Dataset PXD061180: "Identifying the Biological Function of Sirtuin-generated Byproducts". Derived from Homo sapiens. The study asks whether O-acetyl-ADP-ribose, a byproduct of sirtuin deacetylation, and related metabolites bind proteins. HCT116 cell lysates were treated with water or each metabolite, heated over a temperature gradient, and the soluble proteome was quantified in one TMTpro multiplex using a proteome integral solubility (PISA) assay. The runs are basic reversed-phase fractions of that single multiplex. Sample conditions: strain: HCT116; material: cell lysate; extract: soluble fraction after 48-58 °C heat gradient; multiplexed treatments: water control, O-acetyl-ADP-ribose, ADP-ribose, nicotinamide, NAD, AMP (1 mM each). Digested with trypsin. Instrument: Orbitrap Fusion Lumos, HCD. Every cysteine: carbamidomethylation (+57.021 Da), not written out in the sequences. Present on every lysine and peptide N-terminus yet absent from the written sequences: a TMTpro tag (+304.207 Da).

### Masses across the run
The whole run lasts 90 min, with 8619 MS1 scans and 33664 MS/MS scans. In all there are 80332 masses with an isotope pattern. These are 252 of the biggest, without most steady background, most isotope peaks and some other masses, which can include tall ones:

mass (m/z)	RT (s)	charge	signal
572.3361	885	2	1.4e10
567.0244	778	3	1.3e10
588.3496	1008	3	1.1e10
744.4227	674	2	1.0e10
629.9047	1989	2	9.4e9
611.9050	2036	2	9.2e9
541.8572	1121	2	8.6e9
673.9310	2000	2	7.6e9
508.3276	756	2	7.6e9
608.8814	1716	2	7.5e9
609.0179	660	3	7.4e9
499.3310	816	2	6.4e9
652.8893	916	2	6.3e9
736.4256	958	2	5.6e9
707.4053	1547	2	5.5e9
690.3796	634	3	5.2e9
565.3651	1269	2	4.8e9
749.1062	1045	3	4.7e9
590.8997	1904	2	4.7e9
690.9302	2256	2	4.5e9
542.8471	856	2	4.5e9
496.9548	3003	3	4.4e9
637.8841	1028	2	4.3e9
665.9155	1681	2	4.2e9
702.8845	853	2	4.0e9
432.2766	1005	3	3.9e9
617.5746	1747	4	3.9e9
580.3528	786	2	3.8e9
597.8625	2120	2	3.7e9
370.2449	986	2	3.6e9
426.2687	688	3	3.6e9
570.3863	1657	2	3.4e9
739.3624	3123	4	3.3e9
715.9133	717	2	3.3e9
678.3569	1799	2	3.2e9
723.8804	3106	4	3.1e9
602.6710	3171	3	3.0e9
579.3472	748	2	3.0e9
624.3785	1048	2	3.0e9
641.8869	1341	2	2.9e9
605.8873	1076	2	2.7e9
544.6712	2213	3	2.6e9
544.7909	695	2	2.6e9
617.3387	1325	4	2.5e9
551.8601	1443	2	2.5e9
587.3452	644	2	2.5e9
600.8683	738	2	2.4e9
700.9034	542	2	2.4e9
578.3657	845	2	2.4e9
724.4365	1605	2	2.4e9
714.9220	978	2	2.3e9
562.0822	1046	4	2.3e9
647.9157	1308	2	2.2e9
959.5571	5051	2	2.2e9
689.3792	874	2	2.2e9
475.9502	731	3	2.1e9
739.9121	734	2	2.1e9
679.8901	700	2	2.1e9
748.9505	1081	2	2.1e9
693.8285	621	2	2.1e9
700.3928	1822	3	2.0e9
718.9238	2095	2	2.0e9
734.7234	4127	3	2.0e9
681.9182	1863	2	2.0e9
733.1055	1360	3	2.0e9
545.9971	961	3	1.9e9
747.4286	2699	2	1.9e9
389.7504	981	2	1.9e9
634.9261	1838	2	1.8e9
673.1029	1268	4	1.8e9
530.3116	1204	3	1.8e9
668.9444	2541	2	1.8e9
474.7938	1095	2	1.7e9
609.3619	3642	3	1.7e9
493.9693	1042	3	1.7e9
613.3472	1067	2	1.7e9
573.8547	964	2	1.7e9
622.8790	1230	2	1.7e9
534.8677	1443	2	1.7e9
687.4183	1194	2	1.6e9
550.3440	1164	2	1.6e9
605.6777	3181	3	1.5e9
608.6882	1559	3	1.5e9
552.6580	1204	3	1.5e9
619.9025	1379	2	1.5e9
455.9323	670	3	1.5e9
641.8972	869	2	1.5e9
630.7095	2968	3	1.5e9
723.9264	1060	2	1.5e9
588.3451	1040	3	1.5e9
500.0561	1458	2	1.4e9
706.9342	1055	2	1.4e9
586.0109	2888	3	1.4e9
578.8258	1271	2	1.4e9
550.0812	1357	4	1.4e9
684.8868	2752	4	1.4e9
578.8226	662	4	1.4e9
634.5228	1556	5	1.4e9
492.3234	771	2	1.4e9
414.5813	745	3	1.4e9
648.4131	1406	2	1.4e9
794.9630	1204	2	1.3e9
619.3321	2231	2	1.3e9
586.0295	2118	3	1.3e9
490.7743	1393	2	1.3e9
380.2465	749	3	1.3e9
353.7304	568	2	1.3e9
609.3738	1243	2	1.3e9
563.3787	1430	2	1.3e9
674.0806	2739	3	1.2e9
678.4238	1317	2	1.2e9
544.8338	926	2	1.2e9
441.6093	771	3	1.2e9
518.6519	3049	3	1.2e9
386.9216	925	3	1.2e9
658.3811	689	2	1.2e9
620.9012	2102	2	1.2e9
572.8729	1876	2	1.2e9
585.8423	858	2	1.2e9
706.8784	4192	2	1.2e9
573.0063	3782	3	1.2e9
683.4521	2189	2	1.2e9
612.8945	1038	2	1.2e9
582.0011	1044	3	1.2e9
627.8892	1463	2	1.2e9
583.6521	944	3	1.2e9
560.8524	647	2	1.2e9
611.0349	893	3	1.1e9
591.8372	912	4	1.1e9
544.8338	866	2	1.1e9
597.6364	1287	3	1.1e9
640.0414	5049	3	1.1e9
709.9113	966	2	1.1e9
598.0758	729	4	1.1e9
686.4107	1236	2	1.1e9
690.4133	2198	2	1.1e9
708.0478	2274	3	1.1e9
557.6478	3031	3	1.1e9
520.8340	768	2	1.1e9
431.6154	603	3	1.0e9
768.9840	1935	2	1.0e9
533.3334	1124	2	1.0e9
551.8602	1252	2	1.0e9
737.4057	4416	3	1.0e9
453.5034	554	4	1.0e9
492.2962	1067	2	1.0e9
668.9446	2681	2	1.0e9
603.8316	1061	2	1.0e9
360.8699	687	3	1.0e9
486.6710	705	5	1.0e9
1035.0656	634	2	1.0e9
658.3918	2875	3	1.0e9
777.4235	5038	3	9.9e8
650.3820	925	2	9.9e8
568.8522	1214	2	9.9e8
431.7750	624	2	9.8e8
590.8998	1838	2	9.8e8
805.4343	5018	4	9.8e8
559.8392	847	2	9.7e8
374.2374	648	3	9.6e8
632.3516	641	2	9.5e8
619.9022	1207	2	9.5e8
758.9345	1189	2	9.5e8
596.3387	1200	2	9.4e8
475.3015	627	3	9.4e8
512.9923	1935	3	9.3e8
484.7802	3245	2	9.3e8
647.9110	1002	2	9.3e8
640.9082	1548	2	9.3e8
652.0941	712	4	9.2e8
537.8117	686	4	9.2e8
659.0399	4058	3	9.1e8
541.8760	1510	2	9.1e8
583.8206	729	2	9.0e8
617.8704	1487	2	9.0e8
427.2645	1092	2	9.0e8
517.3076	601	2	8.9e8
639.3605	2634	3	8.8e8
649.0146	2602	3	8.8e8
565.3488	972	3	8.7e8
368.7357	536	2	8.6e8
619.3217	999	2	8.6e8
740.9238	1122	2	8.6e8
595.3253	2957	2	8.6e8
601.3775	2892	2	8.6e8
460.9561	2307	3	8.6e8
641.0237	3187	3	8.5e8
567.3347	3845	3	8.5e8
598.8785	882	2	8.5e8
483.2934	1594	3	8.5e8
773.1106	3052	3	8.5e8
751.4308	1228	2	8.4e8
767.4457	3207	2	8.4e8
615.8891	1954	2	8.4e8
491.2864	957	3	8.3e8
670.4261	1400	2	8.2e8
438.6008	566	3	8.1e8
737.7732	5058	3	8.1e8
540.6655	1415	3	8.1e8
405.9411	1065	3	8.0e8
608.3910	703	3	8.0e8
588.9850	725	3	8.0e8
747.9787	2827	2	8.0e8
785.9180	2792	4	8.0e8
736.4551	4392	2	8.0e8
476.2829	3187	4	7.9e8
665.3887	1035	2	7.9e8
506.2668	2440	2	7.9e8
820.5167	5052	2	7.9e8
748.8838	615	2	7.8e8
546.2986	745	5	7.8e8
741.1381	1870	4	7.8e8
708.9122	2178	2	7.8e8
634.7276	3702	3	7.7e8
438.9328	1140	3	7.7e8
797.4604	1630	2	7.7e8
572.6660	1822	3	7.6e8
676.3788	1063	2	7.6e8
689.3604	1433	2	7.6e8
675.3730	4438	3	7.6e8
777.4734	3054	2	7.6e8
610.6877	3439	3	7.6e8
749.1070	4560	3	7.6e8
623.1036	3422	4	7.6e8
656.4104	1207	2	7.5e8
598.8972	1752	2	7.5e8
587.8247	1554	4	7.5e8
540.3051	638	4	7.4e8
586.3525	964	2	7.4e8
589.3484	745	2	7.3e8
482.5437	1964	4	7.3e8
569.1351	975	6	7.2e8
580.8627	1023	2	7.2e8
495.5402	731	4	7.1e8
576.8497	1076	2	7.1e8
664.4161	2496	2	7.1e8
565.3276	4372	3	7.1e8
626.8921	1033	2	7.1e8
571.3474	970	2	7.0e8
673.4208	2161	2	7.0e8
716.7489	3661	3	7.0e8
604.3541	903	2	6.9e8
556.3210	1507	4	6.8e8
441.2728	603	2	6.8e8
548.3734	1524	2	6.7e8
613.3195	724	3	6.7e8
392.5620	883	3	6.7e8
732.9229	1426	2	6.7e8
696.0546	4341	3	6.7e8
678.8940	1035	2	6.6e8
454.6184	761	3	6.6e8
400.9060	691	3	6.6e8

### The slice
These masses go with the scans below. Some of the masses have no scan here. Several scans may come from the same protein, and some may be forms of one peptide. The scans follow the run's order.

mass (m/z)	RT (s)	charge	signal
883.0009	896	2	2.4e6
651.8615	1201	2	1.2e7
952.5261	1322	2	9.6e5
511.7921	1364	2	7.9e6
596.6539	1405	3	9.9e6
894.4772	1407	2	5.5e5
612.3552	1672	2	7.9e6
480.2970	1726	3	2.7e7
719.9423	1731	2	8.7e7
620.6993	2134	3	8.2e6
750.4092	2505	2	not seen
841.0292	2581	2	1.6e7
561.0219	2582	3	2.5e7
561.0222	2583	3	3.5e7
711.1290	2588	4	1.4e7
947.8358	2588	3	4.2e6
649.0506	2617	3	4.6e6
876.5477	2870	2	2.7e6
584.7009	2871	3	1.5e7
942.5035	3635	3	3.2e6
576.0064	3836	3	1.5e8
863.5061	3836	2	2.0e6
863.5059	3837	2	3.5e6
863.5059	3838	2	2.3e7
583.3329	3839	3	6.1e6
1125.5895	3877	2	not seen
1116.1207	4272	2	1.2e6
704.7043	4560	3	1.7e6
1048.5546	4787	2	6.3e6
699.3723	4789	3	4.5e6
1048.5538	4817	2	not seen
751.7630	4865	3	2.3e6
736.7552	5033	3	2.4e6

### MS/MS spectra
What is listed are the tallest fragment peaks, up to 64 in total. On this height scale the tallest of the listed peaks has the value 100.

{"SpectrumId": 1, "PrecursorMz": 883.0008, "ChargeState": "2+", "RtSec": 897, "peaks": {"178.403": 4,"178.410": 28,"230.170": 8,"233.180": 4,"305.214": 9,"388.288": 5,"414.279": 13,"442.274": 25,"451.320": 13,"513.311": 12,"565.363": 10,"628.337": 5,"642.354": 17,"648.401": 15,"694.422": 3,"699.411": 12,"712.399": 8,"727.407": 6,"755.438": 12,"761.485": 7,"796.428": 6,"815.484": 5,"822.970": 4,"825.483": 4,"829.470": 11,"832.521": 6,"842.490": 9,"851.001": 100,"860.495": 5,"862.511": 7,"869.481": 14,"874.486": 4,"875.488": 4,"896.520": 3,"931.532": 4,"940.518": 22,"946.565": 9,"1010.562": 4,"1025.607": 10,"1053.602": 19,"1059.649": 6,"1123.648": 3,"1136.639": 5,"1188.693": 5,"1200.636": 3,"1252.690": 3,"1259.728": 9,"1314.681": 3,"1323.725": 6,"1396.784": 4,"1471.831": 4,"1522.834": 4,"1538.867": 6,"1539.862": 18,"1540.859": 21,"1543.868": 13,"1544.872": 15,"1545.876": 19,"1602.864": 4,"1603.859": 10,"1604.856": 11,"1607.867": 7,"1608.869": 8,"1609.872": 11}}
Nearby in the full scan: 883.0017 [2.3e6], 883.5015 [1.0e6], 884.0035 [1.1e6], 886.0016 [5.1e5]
Possible identities:
1) HAELNAIM(+15.99)NK: 0.99
Peaks accounted for: 305.21 (whole tag) | 414.28 (a1) | 442.27 (b1) | 451.32 (y1) | 513.31 (b2) | 565.36 (y2) | 642.35 (b3) | 648.40 (y3-CH4SO) | 712.40 (y3) | 755.44 (b4) | 761.49 (y4-CH4SO) | 825.48 (y4) | 832.52 (y5-CH4SO) | 851.00 (p-CH4SO 2+) | 869.48 (b5) | 874.49 (p-NH3 2+) | 896.52 (y5) | 940.52 (b6) | 946.57 (y6-CH4SO) | 1010.56 (y6) | 1025.61 (a7) | 1053.60 (b7) | 1059.65 (y7-CH4SO) | 1123.65 (y7) | 1136.64 (b8-CH4SO) | 1188.69 (y8-CH4SO) | 1200.64 (b8) | 1252.69 (y8) | 1259.73 (y9-CH4SO) | 1314.68 (b9) | 1323.73 (y9)

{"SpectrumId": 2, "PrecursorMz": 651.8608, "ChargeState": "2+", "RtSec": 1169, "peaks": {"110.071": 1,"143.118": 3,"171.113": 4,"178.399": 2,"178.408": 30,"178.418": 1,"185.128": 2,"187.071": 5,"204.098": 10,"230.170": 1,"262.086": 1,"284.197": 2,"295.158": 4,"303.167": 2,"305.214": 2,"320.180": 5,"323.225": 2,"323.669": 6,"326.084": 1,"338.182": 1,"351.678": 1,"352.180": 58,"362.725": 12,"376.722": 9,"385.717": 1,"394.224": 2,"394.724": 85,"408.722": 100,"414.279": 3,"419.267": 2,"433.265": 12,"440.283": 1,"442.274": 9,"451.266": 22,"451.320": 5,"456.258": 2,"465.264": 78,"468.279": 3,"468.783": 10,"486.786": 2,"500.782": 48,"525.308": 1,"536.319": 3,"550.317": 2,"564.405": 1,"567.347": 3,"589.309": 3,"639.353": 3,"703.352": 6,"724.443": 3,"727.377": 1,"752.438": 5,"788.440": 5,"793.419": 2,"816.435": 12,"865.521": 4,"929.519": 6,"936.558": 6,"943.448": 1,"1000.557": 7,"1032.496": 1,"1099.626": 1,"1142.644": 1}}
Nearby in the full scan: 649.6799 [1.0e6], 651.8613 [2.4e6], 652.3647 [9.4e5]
Possible identities:
1) HM(+15.99)GGILAVAN: 0.99
Peaks accounted for: 110.07 (immonium H) | 143.12 (GI-CO internal) | 171.11 (GI internal) | 185.13 (LA internal) | 187.07 (y2-NH3) | 204.10 (y2) | 262.09 (M(+15.99)GG internal) | 284.20 (GIL internal) | 303.17 (y3) | 305.21 (whole tag) | 408.72 (b5 2+) | 414.28 (a1) | 442.27 (b1) | 456.26 (b6-H2O 2+) | 465.26 (b6 2+) | 500.78 (b7 2+) | 525.31 (b2-CH4SO) | 550.32 (b8 2+) | 589.31 (b2) | 639.35 (b4-CH4SO) | 703.35 (b4) | 752.44 (b5-CH4SO) | 788.44 (a5) | 816.44 (b5) | 865.52 (b6-CH4SO) | 929.52 (b6) | 936.56 (b7-CH4SO) | 1000.56 (b7) | 1099.63 (b8)

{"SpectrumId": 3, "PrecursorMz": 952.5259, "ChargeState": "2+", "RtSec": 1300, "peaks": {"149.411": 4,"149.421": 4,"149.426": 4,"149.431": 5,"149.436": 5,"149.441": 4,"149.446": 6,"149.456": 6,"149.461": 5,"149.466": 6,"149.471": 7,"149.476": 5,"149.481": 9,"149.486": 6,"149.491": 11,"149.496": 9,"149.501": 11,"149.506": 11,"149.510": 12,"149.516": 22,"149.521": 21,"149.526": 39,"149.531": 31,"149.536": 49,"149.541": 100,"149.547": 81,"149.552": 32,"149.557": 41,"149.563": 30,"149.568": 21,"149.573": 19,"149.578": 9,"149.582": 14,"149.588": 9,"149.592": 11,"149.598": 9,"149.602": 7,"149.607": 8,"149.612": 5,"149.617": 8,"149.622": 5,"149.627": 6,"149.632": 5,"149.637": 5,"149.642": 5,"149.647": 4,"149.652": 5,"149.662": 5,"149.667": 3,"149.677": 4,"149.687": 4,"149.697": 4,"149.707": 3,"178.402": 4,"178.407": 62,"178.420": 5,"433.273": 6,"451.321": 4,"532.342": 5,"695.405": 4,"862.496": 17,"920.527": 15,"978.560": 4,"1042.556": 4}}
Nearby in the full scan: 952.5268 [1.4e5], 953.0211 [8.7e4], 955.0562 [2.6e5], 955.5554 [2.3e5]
Possible identities:
1) QVYM(+15.99)SLPQGEK: 0.90
Peaks accounted for: 433.27 (b1) | 451.32 (y1) | 532.34 (b2) | 695.41 (b3) | 862.50 (y5) | 920.53 (p-CH4SO 2+) | 978.56 (b6-CH4SO) | 1042.56 (b6)

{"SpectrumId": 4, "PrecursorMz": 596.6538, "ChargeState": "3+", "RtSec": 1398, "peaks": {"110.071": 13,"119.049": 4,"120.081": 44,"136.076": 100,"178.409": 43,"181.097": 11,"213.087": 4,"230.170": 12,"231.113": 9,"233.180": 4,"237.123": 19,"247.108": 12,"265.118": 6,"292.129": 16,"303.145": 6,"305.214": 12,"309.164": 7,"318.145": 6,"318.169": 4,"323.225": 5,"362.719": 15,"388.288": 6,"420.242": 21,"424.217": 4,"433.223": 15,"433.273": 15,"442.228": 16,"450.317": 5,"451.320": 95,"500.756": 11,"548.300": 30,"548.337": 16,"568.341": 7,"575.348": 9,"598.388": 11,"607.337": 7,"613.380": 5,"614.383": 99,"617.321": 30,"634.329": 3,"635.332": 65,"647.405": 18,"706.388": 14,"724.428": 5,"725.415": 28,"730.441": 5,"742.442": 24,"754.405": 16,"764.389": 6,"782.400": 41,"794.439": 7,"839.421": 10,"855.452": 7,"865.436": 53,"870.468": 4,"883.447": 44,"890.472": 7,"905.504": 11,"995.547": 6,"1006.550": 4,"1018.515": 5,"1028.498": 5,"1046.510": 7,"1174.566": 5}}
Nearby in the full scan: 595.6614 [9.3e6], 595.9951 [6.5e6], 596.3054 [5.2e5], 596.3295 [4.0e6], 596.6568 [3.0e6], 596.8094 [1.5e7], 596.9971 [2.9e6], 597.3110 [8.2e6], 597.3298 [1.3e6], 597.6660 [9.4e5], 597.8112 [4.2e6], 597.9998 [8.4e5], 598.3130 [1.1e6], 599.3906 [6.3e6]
Possible identities:
1) DQSFTYQYK: 0.99
Peaks accounted for: 120.08 (immonium F) | 136.08 (immonium Y) | 237.12 (TY-CO internal) | 247.11 (TY-H2O internal) | 265.12 (TY internal) | 292.13 (YQ internal) | 305.21 (whole tag) | 420.24 (b1) | 451.32 (y1) | 548.30 (b2) | 607.34 (a3) | 614.38 (y2) | 617.32 (b3-H2O) | 635.33 (b3) | 724.43 (y3-H2O) | 725.42 (y3-NH3) | 742.44 (y3) | 754.41 (a4) | 764.39 (b4-H2O) | 782.40 (b4) | 855.45 (a5) | 865.44 (b5-H2O) | 883.45 (b5) | 905.50 (y4) | 1006.55 (y5) | 1018.52 (a6) | 1028.50 (b6-H2O) | 1046.51 (b6) | 1174.57 (b7)

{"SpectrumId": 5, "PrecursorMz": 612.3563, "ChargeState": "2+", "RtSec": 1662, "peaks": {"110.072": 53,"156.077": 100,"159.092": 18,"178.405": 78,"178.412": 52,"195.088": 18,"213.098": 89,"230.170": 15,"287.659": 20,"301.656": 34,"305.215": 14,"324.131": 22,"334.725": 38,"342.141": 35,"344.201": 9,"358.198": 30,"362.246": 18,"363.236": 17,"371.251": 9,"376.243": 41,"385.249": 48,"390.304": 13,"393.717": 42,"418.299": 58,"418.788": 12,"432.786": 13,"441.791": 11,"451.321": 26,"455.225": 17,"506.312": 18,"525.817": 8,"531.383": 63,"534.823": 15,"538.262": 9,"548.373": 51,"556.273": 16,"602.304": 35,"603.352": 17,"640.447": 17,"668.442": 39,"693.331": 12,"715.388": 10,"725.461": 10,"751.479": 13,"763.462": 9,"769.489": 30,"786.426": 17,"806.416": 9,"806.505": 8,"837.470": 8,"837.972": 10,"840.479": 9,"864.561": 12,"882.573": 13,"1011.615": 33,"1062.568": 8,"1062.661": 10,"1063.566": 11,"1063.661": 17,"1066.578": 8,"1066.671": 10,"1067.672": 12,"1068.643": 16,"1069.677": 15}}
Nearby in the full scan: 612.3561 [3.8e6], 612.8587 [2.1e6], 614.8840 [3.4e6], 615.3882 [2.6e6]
Possible identities:
1) LIHTLADH: 0.99
Peaks accounted for: 110.07 (immonium H) | 156.08 (y1) | 305.22 (whole tag) | 324.13 (y3-H2O) | 342.14 (y3) | 376.24 (b4-H2O 2+) | 385.25 (b4 2+) | 390.30 (a1) | 418.30 (b1) | 432.79 (b5-H2O 2+) | 441.79 (b5 2+) | 455.23 (y4) | 525.82 (b7-H2O 2+) | 531.38 (b2) | 534.82 (b7 2+) | 538.26 (y5-H2O) | 556.27 (y5) | 603.35 (p-H2O 2+) | 640.45 (a3) | 668.44 (b3) | 693.33 (y6) | 751.48 (b4-H2O) | 769.49 (b4) | 806.42 (y7) | 864.56 (b5-H2O) | 882.57 (b5) | 1068.64 (b7)

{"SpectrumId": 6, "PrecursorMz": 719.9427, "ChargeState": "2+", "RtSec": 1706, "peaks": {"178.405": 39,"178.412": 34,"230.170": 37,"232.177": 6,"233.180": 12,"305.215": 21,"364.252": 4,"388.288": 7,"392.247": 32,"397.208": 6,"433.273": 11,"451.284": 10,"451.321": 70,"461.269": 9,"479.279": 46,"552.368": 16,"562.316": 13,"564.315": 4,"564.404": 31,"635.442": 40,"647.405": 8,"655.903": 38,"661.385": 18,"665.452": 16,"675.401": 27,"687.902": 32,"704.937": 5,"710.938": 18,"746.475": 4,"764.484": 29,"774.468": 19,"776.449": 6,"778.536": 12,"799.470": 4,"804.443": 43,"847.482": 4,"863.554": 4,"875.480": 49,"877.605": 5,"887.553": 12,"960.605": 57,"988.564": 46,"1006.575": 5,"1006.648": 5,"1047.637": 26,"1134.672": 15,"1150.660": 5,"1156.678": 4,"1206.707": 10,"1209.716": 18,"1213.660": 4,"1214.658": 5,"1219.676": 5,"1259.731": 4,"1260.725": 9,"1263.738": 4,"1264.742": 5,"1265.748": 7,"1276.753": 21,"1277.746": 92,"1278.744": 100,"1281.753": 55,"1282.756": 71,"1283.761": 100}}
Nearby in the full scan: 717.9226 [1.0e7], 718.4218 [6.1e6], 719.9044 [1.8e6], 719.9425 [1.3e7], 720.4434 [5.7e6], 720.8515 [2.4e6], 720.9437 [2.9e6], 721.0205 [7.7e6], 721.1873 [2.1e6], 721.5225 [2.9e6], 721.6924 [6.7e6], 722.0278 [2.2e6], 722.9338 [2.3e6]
Possible identities:
1) SSPVEALK: 0.99
Peaks accounted for: 305.22 (whole tag) | 364.25 (a1) | 392.25 (b1) | 397.21 (PVEA internal) | 451.28 (a2) | 451.32 (y1) | 461.27 (b2-H2O) | 479.28 (b2) | 564.40 (y2) | 635.44 (y3) | 647.41 (a4) | 675.40 (b4) | 710.94 (p-H2O 2+) | 746.48 (y4-H2O) | 764.48 (y4) | 776.45 (a5) | 804.44 (b5) | 847.48 (a6) | 863.55 (y5) | 875.48 (b6) | 960.61 (y6) | 988.56 (b7) | 1047.64 (y7)

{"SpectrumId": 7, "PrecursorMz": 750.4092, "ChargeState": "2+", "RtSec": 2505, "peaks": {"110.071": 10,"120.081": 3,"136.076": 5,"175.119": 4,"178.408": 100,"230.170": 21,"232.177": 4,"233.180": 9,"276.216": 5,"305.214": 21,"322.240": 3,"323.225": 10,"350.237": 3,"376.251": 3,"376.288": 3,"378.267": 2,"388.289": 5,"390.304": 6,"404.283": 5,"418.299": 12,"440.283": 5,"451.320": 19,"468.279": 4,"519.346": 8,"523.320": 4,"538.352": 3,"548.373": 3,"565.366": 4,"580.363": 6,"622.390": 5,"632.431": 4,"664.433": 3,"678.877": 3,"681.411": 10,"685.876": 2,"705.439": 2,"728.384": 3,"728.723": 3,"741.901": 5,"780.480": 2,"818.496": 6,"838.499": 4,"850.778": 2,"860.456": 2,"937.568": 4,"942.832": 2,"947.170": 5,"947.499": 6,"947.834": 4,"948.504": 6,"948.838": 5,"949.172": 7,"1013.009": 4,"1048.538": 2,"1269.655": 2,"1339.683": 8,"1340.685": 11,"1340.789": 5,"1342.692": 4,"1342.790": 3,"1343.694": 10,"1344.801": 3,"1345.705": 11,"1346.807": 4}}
Possible identities: unknown

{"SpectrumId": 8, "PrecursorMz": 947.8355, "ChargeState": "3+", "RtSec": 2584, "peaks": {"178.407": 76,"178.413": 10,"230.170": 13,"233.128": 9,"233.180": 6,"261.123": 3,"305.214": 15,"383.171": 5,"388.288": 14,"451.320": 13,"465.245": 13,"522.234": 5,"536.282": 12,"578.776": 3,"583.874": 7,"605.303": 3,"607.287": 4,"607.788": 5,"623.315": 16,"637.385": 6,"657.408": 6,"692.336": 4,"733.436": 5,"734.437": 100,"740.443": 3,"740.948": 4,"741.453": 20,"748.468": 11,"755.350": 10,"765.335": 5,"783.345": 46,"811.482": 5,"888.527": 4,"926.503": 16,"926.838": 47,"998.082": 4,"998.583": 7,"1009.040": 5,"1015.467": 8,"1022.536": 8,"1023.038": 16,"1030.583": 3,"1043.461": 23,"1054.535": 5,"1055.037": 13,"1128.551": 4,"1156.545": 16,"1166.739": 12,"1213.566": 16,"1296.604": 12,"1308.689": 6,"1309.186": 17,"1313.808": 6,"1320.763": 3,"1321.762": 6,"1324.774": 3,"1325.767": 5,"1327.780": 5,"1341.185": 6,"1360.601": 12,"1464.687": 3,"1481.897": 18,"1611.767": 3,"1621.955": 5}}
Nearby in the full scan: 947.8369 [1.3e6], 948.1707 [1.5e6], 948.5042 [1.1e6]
Possible identities:
1) CASCPYLGM(+15.99)PAFKPGEK: 0.99
Peaks accounted for: 233.13 (PY-CO internal) | 261.12 (PY internal) | 305.21 (whole tag) | 451.32 (y1) | 465.25 (b1) | 536.28 (b2) | 583.87 (y5 2+) | 605.30 (b3-H2O) | 623.32 (b3) | 637.39 (y3) | 657.41 (y6 2+) | 734.44 (y4) | 741.45 (y8 2+) | 748.47 (PAFK internal) | 755.35 (a4) | 765.34 (b4-H2O) | 783.35 (b4) | 926.50 (p-CH4SO 3+) | 926.84 (p-CH4SO 3+ M+1) | 1015.47 (a6) | 1043.46 (b6) | 1054.54 (b13 2+) | 1128.55 (a7) | 1156.55 (b7) | 1166.74 (y5) | 1213.57 (b8) | 1296.60 (b9-CH4SO) | 1313.81 (y6) | 1360.60 (b9) | 1464.69 (b11-CH4SO) | 1481.90 (y8) | 1611.77 (b12-CH4SO) | 1621.96 (y10-CH4SO)

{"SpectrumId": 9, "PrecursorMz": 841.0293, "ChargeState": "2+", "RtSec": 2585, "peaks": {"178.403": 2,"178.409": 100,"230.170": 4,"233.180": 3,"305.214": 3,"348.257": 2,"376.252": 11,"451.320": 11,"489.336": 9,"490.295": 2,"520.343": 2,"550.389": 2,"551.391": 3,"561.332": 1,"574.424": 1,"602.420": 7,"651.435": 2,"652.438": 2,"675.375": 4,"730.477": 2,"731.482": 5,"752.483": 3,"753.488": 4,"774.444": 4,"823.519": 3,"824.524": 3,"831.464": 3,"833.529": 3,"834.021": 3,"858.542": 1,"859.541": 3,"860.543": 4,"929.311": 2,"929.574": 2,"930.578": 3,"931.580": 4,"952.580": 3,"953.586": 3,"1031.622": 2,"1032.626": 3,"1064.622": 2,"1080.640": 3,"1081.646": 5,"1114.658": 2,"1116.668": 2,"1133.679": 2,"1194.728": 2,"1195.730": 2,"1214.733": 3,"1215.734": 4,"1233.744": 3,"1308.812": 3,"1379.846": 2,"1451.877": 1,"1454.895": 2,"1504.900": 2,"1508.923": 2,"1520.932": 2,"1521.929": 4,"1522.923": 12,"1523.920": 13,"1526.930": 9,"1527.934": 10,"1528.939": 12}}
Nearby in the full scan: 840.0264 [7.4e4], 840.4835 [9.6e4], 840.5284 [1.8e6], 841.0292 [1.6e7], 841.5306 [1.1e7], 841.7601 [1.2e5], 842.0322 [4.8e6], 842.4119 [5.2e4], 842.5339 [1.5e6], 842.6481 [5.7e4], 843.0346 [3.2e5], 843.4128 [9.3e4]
Possible identities:
1) ALIQQATTVK: 0.99
Peaks accounted for: 305.21 (whole tag) | 348.26 (a1) | 376.25 (b1) | 451.32 (y1) | 489.34 (b2) | 550.39 (y2) | 574.42 (a3) | 602.42 (b3) | 651.44 (y3) | 730.48 (b4) | 752.48 (y4) | 823.52 (y5) | 858.54 (b5) | 929.57 (b6)

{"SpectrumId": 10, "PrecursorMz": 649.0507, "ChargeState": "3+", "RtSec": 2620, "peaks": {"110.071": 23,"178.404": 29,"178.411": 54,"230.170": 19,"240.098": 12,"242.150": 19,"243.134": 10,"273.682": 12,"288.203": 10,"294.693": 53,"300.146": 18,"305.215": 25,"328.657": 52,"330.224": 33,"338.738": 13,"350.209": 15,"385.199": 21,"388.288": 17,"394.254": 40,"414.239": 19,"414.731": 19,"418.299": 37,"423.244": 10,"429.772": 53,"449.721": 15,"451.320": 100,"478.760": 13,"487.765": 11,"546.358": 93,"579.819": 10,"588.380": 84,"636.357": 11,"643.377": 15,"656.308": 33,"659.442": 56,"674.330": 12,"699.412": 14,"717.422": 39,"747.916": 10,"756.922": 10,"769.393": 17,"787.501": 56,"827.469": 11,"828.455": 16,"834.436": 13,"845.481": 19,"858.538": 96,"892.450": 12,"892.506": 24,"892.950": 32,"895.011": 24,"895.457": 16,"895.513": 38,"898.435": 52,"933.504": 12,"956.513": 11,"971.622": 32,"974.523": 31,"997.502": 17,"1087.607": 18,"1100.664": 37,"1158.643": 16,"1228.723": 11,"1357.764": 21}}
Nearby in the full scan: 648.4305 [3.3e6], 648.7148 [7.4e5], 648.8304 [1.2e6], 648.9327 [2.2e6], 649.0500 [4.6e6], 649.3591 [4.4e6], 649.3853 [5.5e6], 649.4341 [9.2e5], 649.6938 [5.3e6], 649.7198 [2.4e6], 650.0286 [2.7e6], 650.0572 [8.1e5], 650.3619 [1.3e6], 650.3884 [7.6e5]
Possible identities:
1) LQLQALEQEHK: 0.99
Peaks accounted for: 110.07 (immonium H) | 242.15 (QL internal) | 243.13 (LE internal) | 294.69 (y2 2+) | 305.22 (whole tag) | 350.21 (y3-H2O 2+) | 414.24 (y4-H2O 2+) | 414.73 (y4-NH3 2+) | 418.30 (b1) | 423.24 (y4 2+) | 451.32 (y1) | 478.76 (y5-H2O 2+) | 487.77 (y5 2+) | 546.36 (b2) | 588.38 (y2) | 643.38 (p-NH3 3+) | 659.44 (b3) | 699.41 (y3-H2O) | 717.42 (y3) | 747.92 (b10 2+) | 787.50 (b4) | 827.47 (y4-H2O) | 828.46 (y4-NH3) | 845.48 (y4) | 858.54 (b5) | 956.51 (y5-H2O) | 971.62 (b6) | 974.52 (y5) | 1087.61 (y6) | 1100.66 (b7) | 1158.64 (y7) | 1228.72 (b8) | 1357.76 (b9)

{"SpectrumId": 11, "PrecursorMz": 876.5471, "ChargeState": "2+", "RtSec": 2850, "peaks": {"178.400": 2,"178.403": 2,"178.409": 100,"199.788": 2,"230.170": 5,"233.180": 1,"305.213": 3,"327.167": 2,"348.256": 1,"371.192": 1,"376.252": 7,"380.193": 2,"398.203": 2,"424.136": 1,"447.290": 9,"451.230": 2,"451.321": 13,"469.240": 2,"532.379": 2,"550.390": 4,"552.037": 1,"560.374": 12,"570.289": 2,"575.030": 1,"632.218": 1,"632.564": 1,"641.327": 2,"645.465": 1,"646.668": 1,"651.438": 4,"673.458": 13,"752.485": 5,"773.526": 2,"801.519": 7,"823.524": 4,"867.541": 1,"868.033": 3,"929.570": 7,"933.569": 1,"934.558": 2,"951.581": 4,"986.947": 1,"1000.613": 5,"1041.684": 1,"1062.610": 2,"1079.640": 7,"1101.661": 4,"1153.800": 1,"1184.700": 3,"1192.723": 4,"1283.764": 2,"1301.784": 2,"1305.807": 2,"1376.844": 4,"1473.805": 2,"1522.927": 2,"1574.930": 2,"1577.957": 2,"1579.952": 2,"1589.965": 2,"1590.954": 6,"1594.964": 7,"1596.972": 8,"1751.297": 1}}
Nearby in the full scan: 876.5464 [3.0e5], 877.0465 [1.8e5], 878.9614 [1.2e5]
Relative to scan 9, the neutral mass is about 71.04 Da heavier. Recurring here: that scan's b1, y1, y2, y3, y4 and y5. Shifted by that mass: that scan's b2 to 560.37 (b3 here), b3 to 673.46 (b4 here), b4 to 801.52 (b5 here), b5 to 929.57 (b6 here), b6 to 1000.61 (b7 here).
Possible identities:
1) AALIQQATTVK: 0.99
Peaks accounted for: 305.21 (whole tag) | 348.26 (a1) | 376.25 (b1) | 447.29 (b2) | 451.32 (y1) | 532.38 (a3) | 550.39 (y2) | 560.37 (b3) | 645.47 (a4) | 651.44 (y3) | 673.46 (b4) | 752.49 (y4) | 773.53 (a5) | 801.52 (b5) | 823.52 (y5) | 867.54 (p-H2O 2+) | 868.03 (p-NH3 2+) | 929.57 (b6) | 933.57 (y6-H2O) | 934.56 (y6-NH3) | 951.58 (y6) | 1000.61 (b7) | 1062.61 (y7-NH3) | 1079.64 (y7) | 1101.66 (b8) | 1184.70 (b9-H2O) | 1192.72 (y8) | 1283.76 (b10-H2O) | 1301.78 (b10) | 1305.81 (y9) | 1376.84 (y10)

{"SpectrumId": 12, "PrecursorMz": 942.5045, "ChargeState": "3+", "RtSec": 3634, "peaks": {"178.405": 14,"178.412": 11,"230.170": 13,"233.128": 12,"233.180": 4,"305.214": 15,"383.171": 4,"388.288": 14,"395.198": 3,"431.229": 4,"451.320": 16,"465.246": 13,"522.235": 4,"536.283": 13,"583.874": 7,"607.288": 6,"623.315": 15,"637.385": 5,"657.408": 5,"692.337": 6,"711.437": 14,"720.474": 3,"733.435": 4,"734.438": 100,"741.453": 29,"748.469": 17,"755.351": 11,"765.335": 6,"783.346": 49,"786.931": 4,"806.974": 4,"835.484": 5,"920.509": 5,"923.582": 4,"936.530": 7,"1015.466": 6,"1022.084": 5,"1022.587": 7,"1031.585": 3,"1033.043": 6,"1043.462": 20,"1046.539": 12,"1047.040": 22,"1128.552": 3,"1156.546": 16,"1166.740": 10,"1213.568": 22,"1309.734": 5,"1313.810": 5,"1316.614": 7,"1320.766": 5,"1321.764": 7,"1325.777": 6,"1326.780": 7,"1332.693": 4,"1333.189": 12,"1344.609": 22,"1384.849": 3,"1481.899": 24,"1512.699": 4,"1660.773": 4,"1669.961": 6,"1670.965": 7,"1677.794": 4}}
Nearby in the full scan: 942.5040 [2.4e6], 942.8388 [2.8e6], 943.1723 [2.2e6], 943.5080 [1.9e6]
Compared with scan 8, the neutral mass is about 15.99 Da lighter. The peaks in common include scan 8's y3, y4, y5, y5 2+, y6, y6 2+, y8 and y8 2+. Moved by the same mass, divided by the ion's charge: that scan's b9 to 1344.61, b13 2+ to 1046.54.
Possible identities:
1) CASCPYLGMPAFKPGEK: 0.99
Peaks accounted for: 305.21 (whole tag) | 431.23 (PYLG internal) | 451.32 (y1) | 465.25 (b1) | 536.28 (b2) | 583.87 (y5 2+) | 623.32 (b3) | 637.39 (y3) | 657.41 (y6 2+) | 734.44 (y4) | 741.45 (y8 2+) | 748.47 (PAFK internal) | 755.35 (a4) | 765.34 (b4-H2O) | 783.35 (b4) | 806.97 (y9 2+) | 835.48 (y10 2+) | 1015.47 (a6) | 1022.08 (y13 2+) | 1022.59 (y13 2+ M+1) | 1043.46 (b6) | 1046.54 (b13 2+) | 1047.04 (b13 2+ M+1) | 1128.55 (a7) | 1156.55 (b7) | 1166.74 (y5) | 1213.57 (b8) | 1313.81 (y6) | 1316.61 (a9) | 1344.61 (b9) | 1384.85 (y7) | 1481.90 (y8) | 1512.70 (b11) | 1669.96 (y10) | 1670.97 (y10 M+1)

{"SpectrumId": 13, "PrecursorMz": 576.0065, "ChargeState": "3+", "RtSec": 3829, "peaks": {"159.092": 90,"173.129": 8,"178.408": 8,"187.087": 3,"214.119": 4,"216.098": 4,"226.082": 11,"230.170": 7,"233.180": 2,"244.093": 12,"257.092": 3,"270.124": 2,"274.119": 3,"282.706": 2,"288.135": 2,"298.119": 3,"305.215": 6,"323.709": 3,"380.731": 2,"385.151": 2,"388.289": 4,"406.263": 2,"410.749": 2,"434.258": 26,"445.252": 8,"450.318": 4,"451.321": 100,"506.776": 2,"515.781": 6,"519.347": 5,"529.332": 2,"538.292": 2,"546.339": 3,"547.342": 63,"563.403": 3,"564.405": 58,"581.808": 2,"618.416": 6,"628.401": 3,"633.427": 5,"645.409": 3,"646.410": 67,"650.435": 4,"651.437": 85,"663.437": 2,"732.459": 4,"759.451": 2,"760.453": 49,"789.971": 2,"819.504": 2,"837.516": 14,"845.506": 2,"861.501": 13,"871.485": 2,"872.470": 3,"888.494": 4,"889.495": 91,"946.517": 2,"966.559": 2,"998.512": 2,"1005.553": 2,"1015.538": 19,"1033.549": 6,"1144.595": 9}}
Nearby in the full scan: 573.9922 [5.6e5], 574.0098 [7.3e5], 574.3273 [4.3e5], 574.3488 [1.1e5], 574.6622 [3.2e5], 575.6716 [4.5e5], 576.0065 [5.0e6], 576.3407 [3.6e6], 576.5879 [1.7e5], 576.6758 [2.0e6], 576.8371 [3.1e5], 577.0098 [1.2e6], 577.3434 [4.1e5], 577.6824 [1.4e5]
Possible identities:
1) ELVNEWSLK: 0.99
Peaks accounted for: 159.09 (immonium W) | 214.12 (VN internal) | 216.10 (NE-CO internal) | 226.08 (NE-H2O internal) | 244.09 (NE internal) | 274.12 (WS internal) | 282.71 (y2 2+) | 305.22 (whole tag) | 406.26 (a1) | 410.75 (y4-NH3 2+) | 434.26 (b1) | 451.32 (y1) | 519.35 (a2) | 529.33 (b2-H2O) | 547.34 (b2) | 564.41 (y2) | 618.42 (a3) | 628.40 (b3-H2O) | 633.43 (y3-H2O) | 646.41 (b3) | 651.44 (y3) | 732.46 (a4) | 760.45 (b4) | 819.50 (y4-H2O) | 837.52 (y4) | 861.50 (a5) | 871.49 (b5-H2O) | 872.47 (b5-NH3) | 889.50 (b5) | 966.56 (y5) | 1144.60 (b7-H2O)

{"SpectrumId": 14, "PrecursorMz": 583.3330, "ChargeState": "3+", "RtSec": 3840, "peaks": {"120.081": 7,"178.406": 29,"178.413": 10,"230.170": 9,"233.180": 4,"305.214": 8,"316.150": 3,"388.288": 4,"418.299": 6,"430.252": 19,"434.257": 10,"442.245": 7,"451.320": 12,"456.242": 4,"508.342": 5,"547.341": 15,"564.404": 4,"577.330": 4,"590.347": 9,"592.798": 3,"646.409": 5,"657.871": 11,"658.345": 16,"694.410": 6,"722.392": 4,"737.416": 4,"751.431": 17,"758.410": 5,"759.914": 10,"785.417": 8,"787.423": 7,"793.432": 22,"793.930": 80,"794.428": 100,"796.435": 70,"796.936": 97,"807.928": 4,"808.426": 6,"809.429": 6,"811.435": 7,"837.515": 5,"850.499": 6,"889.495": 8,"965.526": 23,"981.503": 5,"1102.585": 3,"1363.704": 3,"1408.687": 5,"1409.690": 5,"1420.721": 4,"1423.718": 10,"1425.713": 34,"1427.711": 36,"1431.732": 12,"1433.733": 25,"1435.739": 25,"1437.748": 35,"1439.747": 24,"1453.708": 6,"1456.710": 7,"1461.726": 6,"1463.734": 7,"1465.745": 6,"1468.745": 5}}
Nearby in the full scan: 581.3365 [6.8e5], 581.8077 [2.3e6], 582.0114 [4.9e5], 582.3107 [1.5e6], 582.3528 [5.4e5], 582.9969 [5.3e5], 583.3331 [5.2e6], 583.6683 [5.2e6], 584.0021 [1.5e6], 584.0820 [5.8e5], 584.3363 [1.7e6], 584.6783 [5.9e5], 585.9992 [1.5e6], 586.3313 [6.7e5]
Possible identities:
1) ELVNEWSLK + a sodium ion in place of a proton (+21.982 Da) (site open): 0.40
2) other: 0.60
Peaks accounted for: 305.21 (whole tag) | 434.26 (b1) | 451.32 (y1) | 547.34 (b2) | 564.40 (y2) | 577.33 (p-H2O 3+) | 646.41 (b3) | 657.87 (y8 2+) | 837.52 (y4) | 1102.59 (y6)

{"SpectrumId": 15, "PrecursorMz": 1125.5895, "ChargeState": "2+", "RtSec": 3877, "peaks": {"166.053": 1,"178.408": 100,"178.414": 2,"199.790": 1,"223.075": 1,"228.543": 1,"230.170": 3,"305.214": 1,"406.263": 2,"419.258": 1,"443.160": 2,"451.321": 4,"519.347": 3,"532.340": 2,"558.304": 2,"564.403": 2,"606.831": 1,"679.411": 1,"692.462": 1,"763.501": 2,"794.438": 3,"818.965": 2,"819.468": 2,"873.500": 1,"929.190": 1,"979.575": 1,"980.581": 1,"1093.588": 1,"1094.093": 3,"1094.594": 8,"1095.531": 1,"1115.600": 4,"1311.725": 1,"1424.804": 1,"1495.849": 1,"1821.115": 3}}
Possible identities:
1) NLFDM(+15.99)CGISEAQLK: 0.90
Peaks accounted for: 305.21 (whole tag) | 419.26 (b1) | 451.32 (y1) | 532.34 (b2) | 564.40 (y2) | 679.41 (b3) | 692.46 (y3) | 763.50 (y4) | 794.44 (b4) | 979.58 (y6) | 980.58 (y6 M+1) | 1093.59 (p-CH4SO 2+) | 1094.09 (p-CH4SO 2+ M+1) | 1094.59 (p-CH4SO 2+ M+2)

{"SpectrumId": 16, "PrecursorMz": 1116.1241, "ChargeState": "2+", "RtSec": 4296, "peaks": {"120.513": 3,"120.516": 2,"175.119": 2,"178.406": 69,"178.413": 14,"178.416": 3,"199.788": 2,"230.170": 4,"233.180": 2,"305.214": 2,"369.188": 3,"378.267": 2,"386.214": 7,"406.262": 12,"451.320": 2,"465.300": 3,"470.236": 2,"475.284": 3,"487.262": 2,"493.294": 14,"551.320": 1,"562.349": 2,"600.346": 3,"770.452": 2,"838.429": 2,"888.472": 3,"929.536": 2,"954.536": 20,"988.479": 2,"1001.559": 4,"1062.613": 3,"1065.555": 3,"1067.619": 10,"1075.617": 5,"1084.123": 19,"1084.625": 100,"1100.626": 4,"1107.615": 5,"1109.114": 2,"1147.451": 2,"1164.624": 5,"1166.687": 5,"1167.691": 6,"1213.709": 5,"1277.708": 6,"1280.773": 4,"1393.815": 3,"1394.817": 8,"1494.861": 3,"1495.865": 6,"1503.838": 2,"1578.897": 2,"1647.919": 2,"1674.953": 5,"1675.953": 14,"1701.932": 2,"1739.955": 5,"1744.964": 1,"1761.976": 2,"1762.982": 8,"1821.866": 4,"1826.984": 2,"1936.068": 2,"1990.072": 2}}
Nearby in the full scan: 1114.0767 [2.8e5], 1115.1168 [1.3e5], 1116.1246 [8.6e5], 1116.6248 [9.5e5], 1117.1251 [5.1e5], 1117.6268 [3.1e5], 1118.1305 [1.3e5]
Possible identities:
1) TSPM(+15.99)TNLVLPSAVLTPNR: 0.99
Peaks accounted for: 175.12 (y1) | 305.21 (whole tag) | 369.19 (y3-NH3) | 378.27 (a1) | 386.21 (y3) | 406.26 (b1) | 465.30 (a2) | 470.24 (y4-NH3) | 475.28 (b2-H2O) | 487.26 (y4) | 493.29 (b2) | 562.35 (a3) | 600.35 (y5) | 770.45 (y7) | 838.43 (b5) | 888.47 (b6-CH4SO) | 954.54 (y9) | 1001.56 (b7-CH4SO) | 1065.56 (b7) | 1067.62 (y10) | 1084.12 (p-CH4SO 2+) | 1100.63 (b8-CH4SO) | 1107.62 (p-NH3 2+) | 1164.62 (b8) | 1166.69 (y11) | 1167.69 (y11 M+1) | 1213.71 (b9-CH4SO) | 1277.71 (b9) | 1393.82 (y13) | 1494.86 (y14) | 1674.95 (y16-CH4SO) | 1761.98 (y17-CH4SO)

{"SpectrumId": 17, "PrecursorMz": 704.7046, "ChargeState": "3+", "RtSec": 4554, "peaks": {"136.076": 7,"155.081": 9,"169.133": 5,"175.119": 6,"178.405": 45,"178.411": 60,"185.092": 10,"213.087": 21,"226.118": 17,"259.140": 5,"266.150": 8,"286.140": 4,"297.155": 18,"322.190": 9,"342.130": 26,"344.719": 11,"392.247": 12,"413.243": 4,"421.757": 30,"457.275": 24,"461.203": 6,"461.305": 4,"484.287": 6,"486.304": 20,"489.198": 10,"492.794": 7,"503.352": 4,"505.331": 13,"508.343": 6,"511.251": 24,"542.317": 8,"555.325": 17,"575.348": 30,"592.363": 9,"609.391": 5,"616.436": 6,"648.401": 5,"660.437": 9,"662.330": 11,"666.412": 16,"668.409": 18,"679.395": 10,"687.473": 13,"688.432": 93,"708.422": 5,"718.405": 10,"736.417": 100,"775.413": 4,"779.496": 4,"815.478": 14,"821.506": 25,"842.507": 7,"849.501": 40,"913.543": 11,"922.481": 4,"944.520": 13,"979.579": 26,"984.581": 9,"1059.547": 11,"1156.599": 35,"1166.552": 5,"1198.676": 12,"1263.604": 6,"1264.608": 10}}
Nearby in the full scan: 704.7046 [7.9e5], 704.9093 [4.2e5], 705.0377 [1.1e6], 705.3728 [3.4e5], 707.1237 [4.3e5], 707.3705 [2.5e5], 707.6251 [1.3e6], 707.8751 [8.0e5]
Possible identities:
1) SLSSGIPDEFICP(+15.99)ITR: 0.70
2) other: 0.30
Peaks accounted for: 175.12 (y1) | 259.14 (y2-NH3) | 342.13 (PDE internal) | 392.25 (b1) | 484.29 (y4-H2O) | 489.20 (PDEF internal) | 505.33 (b2) | 592.36 (b3) | 662.33 (y5) | 679.40 (b4) | 708.42 (a5) | 718.41 (b5-H2O) | 736.42 (b5) | 775.41 (y6) | 821.51 (a6) | 849.50 (b6) | 922.48 (y7) | 1166.55 (y9) | 1263.60 (y10)

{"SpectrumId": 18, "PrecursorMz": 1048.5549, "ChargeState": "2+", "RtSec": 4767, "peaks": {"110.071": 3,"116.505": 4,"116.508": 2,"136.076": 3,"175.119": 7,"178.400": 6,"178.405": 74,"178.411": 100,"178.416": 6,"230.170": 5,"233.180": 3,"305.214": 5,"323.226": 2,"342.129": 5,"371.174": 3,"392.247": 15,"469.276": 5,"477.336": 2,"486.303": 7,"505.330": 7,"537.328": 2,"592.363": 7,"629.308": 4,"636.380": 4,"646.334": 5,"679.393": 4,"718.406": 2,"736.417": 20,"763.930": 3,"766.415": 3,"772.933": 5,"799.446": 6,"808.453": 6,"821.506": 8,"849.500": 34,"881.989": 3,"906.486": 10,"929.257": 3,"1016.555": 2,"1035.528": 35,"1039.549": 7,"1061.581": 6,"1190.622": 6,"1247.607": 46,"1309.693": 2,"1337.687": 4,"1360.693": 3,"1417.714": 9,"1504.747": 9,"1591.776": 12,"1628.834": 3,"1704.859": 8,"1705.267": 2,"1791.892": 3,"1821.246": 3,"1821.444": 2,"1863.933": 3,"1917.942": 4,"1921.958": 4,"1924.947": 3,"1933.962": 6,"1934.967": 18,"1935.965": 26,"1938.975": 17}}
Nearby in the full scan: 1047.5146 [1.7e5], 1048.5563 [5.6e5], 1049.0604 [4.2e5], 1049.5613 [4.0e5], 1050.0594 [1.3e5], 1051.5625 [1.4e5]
Possible identities:
1) SLSSGIPDEFICPITR: 0.99
Peaks accounted for: 175.12 (y1) | 305.21 (whole tag) | 342.13 (PDE internal) | 371.17 (ICP internal) | 392.25 (b1) | 469.28 (y4-NH3) | 477.34 (a2) | 486.30 (y4) | 505.33 (b2) | 592.36 (b3) | 629.31 (y5-NH3) | 646.33 (y5) | 679.39 (b4) | 718.41 (b5-H2O) | 736.42 (b5) | 821.51 (a6) | 849.50 (b6) | 906.49 (y7) | 1035.53 (y8) | 1039.55 (p-H2O 2+) | 1061.58 (b8) | 1190.62 (b9) | 1247.61 (y10) | 1309.69 (a10) | 1337.69 (b10) | 1360.69 (y11) | 1417.71 (y12) | 1504.75 (y13) | 1591.78 (y14) | 1704.86 (y15)

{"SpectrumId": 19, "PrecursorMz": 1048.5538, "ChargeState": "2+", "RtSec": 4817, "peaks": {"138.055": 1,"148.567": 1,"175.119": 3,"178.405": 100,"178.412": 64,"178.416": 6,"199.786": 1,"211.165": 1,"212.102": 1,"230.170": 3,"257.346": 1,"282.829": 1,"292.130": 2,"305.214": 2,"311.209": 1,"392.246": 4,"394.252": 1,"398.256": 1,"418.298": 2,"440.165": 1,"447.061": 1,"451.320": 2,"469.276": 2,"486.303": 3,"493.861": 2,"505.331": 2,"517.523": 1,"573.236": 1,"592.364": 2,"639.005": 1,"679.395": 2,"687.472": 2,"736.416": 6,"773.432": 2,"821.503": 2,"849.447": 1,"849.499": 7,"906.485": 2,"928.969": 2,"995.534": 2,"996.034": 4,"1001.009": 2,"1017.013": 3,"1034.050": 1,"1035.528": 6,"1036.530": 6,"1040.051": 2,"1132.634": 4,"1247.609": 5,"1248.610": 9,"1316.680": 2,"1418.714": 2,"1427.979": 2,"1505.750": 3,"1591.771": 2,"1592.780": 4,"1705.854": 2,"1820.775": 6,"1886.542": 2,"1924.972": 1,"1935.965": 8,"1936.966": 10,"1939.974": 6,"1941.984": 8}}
The same precursor as scan 18. Recurring here: that scan's b5, b6, y1, y4, y7, y8, y10 and y14.
Possible identities:
1) SLSSGIPDEFICPITR: 0.90
Peaks accounted for: 175.12 (y1) | 305.21 (whole tag) | 392.25 (b1) | 469.28 (y4-NH3) | 486.30 (y4) | 505.33 (b2) | 592.36 (b3) | 679.40 (b4) | 736.42 (b5) | 821.50 (a6) | 849.50 (b6) | 906.49 (y7) | 1035.53 (y8) | 1036.53 (y8 M+1) | 1247.61 (y10) | 1591.77 (y14) | 1592.78 (b12-H2O)

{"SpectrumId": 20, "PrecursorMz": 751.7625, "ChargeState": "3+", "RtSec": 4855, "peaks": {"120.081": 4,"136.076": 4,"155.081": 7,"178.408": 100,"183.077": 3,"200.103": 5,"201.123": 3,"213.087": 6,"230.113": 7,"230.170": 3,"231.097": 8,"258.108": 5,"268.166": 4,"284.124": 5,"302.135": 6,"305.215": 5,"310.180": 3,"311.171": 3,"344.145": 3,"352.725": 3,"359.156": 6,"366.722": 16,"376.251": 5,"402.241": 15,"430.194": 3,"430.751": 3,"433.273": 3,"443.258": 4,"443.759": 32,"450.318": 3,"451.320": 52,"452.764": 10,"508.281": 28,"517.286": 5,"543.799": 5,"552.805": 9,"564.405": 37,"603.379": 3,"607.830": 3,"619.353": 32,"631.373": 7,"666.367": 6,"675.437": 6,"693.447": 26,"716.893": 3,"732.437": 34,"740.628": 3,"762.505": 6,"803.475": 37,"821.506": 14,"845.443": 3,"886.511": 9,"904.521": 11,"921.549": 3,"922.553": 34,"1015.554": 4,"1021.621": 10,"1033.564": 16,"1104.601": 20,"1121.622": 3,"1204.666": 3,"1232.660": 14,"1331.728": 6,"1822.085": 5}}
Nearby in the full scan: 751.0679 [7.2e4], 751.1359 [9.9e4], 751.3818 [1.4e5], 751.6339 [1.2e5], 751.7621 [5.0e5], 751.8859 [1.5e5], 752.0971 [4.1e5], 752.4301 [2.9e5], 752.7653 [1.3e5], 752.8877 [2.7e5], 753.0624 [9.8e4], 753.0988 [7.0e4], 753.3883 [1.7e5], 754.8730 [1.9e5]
Possible identities:
1) AGWLATEAQVTQELK: 0.99
Peaks accounted for: 200.10 (AQ internal) | 201.12 (VT internal) | 213.09 (TE-H2O internal) | 230.11 (TQ internal) | 231.10 (TE internal) | 258.11 (QE internal) | 284.12 (ATE-H2O internal) | 302.14 (ATE internal) | 305.22 (whole tag) | 359.16 (TQE internal) | 376.25 (b1) | 430.19 (TEAQ internal) | 433.27 (b2) | 451.32 (y1) | 564.41 (y2) | 619.35 (b3) | 675.44 (y3-H2O) | 693.45 (y3) | 732.44 (b4) | 803.48 (b5) | 821.51 (y4) | 886.51 (b6-H2O) | 904.52 (b6) | 922.55 (y5) | 1015.55 (b7-H2O) | 1021.62 (y6) | 1033.56 (b7) | 1104.60 (b8) | 1204.67 (a9) | 1232.66 (b9) | 1331.73 (b10)

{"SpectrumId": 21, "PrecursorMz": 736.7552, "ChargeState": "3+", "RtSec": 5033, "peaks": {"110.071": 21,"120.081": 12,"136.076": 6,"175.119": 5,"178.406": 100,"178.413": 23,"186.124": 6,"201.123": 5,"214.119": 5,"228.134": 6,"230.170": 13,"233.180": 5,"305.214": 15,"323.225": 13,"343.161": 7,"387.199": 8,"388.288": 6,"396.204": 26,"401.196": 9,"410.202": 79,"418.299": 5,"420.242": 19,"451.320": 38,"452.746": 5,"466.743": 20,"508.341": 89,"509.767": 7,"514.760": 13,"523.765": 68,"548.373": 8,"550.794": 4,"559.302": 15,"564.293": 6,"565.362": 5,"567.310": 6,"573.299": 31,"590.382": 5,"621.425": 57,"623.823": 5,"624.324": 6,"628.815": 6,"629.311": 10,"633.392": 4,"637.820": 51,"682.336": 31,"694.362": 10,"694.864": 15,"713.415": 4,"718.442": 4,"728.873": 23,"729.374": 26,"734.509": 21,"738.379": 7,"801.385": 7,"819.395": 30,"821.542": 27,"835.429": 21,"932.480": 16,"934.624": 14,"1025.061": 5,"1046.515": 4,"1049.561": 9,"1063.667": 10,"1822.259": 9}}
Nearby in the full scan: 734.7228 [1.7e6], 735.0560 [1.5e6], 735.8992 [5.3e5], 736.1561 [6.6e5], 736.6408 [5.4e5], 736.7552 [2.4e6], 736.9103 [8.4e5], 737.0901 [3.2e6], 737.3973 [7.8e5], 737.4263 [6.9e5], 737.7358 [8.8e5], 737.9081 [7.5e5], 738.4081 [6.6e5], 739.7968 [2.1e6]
Possible identities:
1) DFN(+0.98)HINVELSLLGK: 0.99
Peaks accounted for: 110.07 (immonium H) | 120.08 (immonium F) | 186.12 (NV-CO internal) | 201.12 (LS internal) | 214.12 (NV internal) | 228.13 (IN internal) | 305.21 (whole tag) | 343.16 (NVE internal) | 401.20 (b4-H2O 2+) | 410.20 (b4 2+) | 420.24 (b1) | 451.32 (y1) | 466.74 (b5 2+) | 508.34 (y2) | 514.76 (b6-H2O 2+) | 523.77 (b6 2+) | 564.29 (b7-H2O 2+) | 567.31 (b2) | 573.30 (b7 2+) | 621.43 (y3) | 628.82 (b8-H2O 2+) | 629.31 (b8-NH3 2+) | 637.82 (b8 2+) | 682.34 (b3) | 694.36 (b9 2+) | 694.86 (b9 2+ M+1) | 728.87 (b10-H2O 2+) | 729.37 (b10-H2O 2+ M+1) | 734.51 (y4) | 801.39 (b4-H2O) | 819.40 (b4) | 821.54 (y5) | 932.48 (b5) | 934.62 (y6) | 1046.52 (b6) | 1063.67 (y7)

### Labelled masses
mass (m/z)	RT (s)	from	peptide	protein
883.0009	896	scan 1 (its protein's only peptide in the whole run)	HAELNAIM(+15.99)NK	DCTD (rests on one peptide)
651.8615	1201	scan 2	HM(+15.99)GGILAVAN	PREP
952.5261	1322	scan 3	QVYM(+15.99)SLPQGEK	GLUL
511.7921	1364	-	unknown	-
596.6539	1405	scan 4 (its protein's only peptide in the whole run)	DQSFTYQYK	ELP6 (rests on one peptide)
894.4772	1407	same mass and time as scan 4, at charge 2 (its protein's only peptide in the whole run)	DQSFTYQYK	ELP6 (rests on one peptide)
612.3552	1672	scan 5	LIHTLADH	WDSUB1
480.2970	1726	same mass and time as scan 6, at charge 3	SSPVEALK	CIAPIN1
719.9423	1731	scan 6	SSPVEALK	CIAPIN1
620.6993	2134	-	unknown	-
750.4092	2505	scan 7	unknown	-
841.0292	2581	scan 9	ALIQQATTVK	RPL9
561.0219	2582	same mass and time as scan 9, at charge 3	ALIQQATTVK	RPL9
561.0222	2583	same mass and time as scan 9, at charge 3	ALIQQATTVK	RPL9
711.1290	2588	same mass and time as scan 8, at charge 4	CASCPYLGM(+15.99)PAFKPGEK	CIAPIN1
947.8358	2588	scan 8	CASCPYLGM(+15.99)PAFKPGEK	CIAPIN1
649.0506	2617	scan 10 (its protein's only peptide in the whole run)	LQLQALEQEHK	CTTNBP2 (rests on one peptide)
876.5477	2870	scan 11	AALIQQATTVK	RPL9
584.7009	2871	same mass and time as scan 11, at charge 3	AALIQQATTVK	RPL9
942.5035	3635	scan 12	CASCPYLGMPAFKPGEK	CIAPIN1
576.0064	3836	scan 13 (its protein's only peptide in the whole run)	ELVNEWSLK	CHMP3 (rests on one peptide)
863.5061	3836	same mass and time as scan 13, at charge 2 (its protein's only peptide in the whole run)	ELVNEWSLK	CHMP3 (rests on one peptide)
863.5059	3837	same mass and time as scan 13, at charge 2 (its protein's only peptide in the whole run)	ELVNEWSLK	CHMP3 (rests on one peptide)
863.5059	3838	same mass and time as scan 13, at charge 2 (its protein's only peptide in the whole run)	ELVNEWSLK	CHMP3 (rests on one peptide)
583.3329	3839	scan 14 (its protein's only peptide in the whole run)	ELVNEWSLK with a sodium ion in place of a proton (+21.982 Da); the site is not settled (only a guess)	CHMP3, if the peptide is right (rests on one peptide)
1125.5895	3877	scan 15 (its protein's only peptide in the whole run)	NLFDM(+15.99)CGISEAQLK	WASL (rests on one peptide)
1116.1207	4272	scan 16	TSPM(+15.99)TNLVLPSAVLTPNR	WDSUB1
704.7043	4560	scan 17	SLSSGIPDEFICP(+15.99)ITR (uncertain)	WDSUB1, if the peptide is right
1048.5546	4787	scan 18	SLSSGIPDEFICPITR	WDSUB1
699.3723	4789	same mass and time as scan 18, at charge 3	SLSSGIPDEFICPITR	WDSUB1
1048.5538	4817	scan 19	SLSSGIPDEFICPITR	WDSUB1
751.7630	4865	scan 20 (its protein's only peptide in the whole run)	AGWLATEAQVTQELK	TUT1 (rests on one peptide)
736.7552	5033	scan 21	DFN(+0.98)HINVELSLLGK	RPL9

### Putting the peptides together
- Scans 5, 16, 18 and 19: 3 peptides of WD repeat, SAM and U-box domain-containing protein 1 (WDSUB1, Q8N9V3). These scans cover residues 4-11, 399-414 and 444-461 of its 476 residues. Scan 17 may belong here too.
- Scans 6, 8 and 12: 2 peptides of Anamorsin (CIAPIN1, Q6FI81). These scans cover residues 19-26 and 285-301 of its 312 residues.
- Scans 9, 11 and 21: 3 peptides of Large ribosomal subunit protein uL6 (RPL9, P32969). These scans cover residues 37-50 and 158-168 of its 192 residues.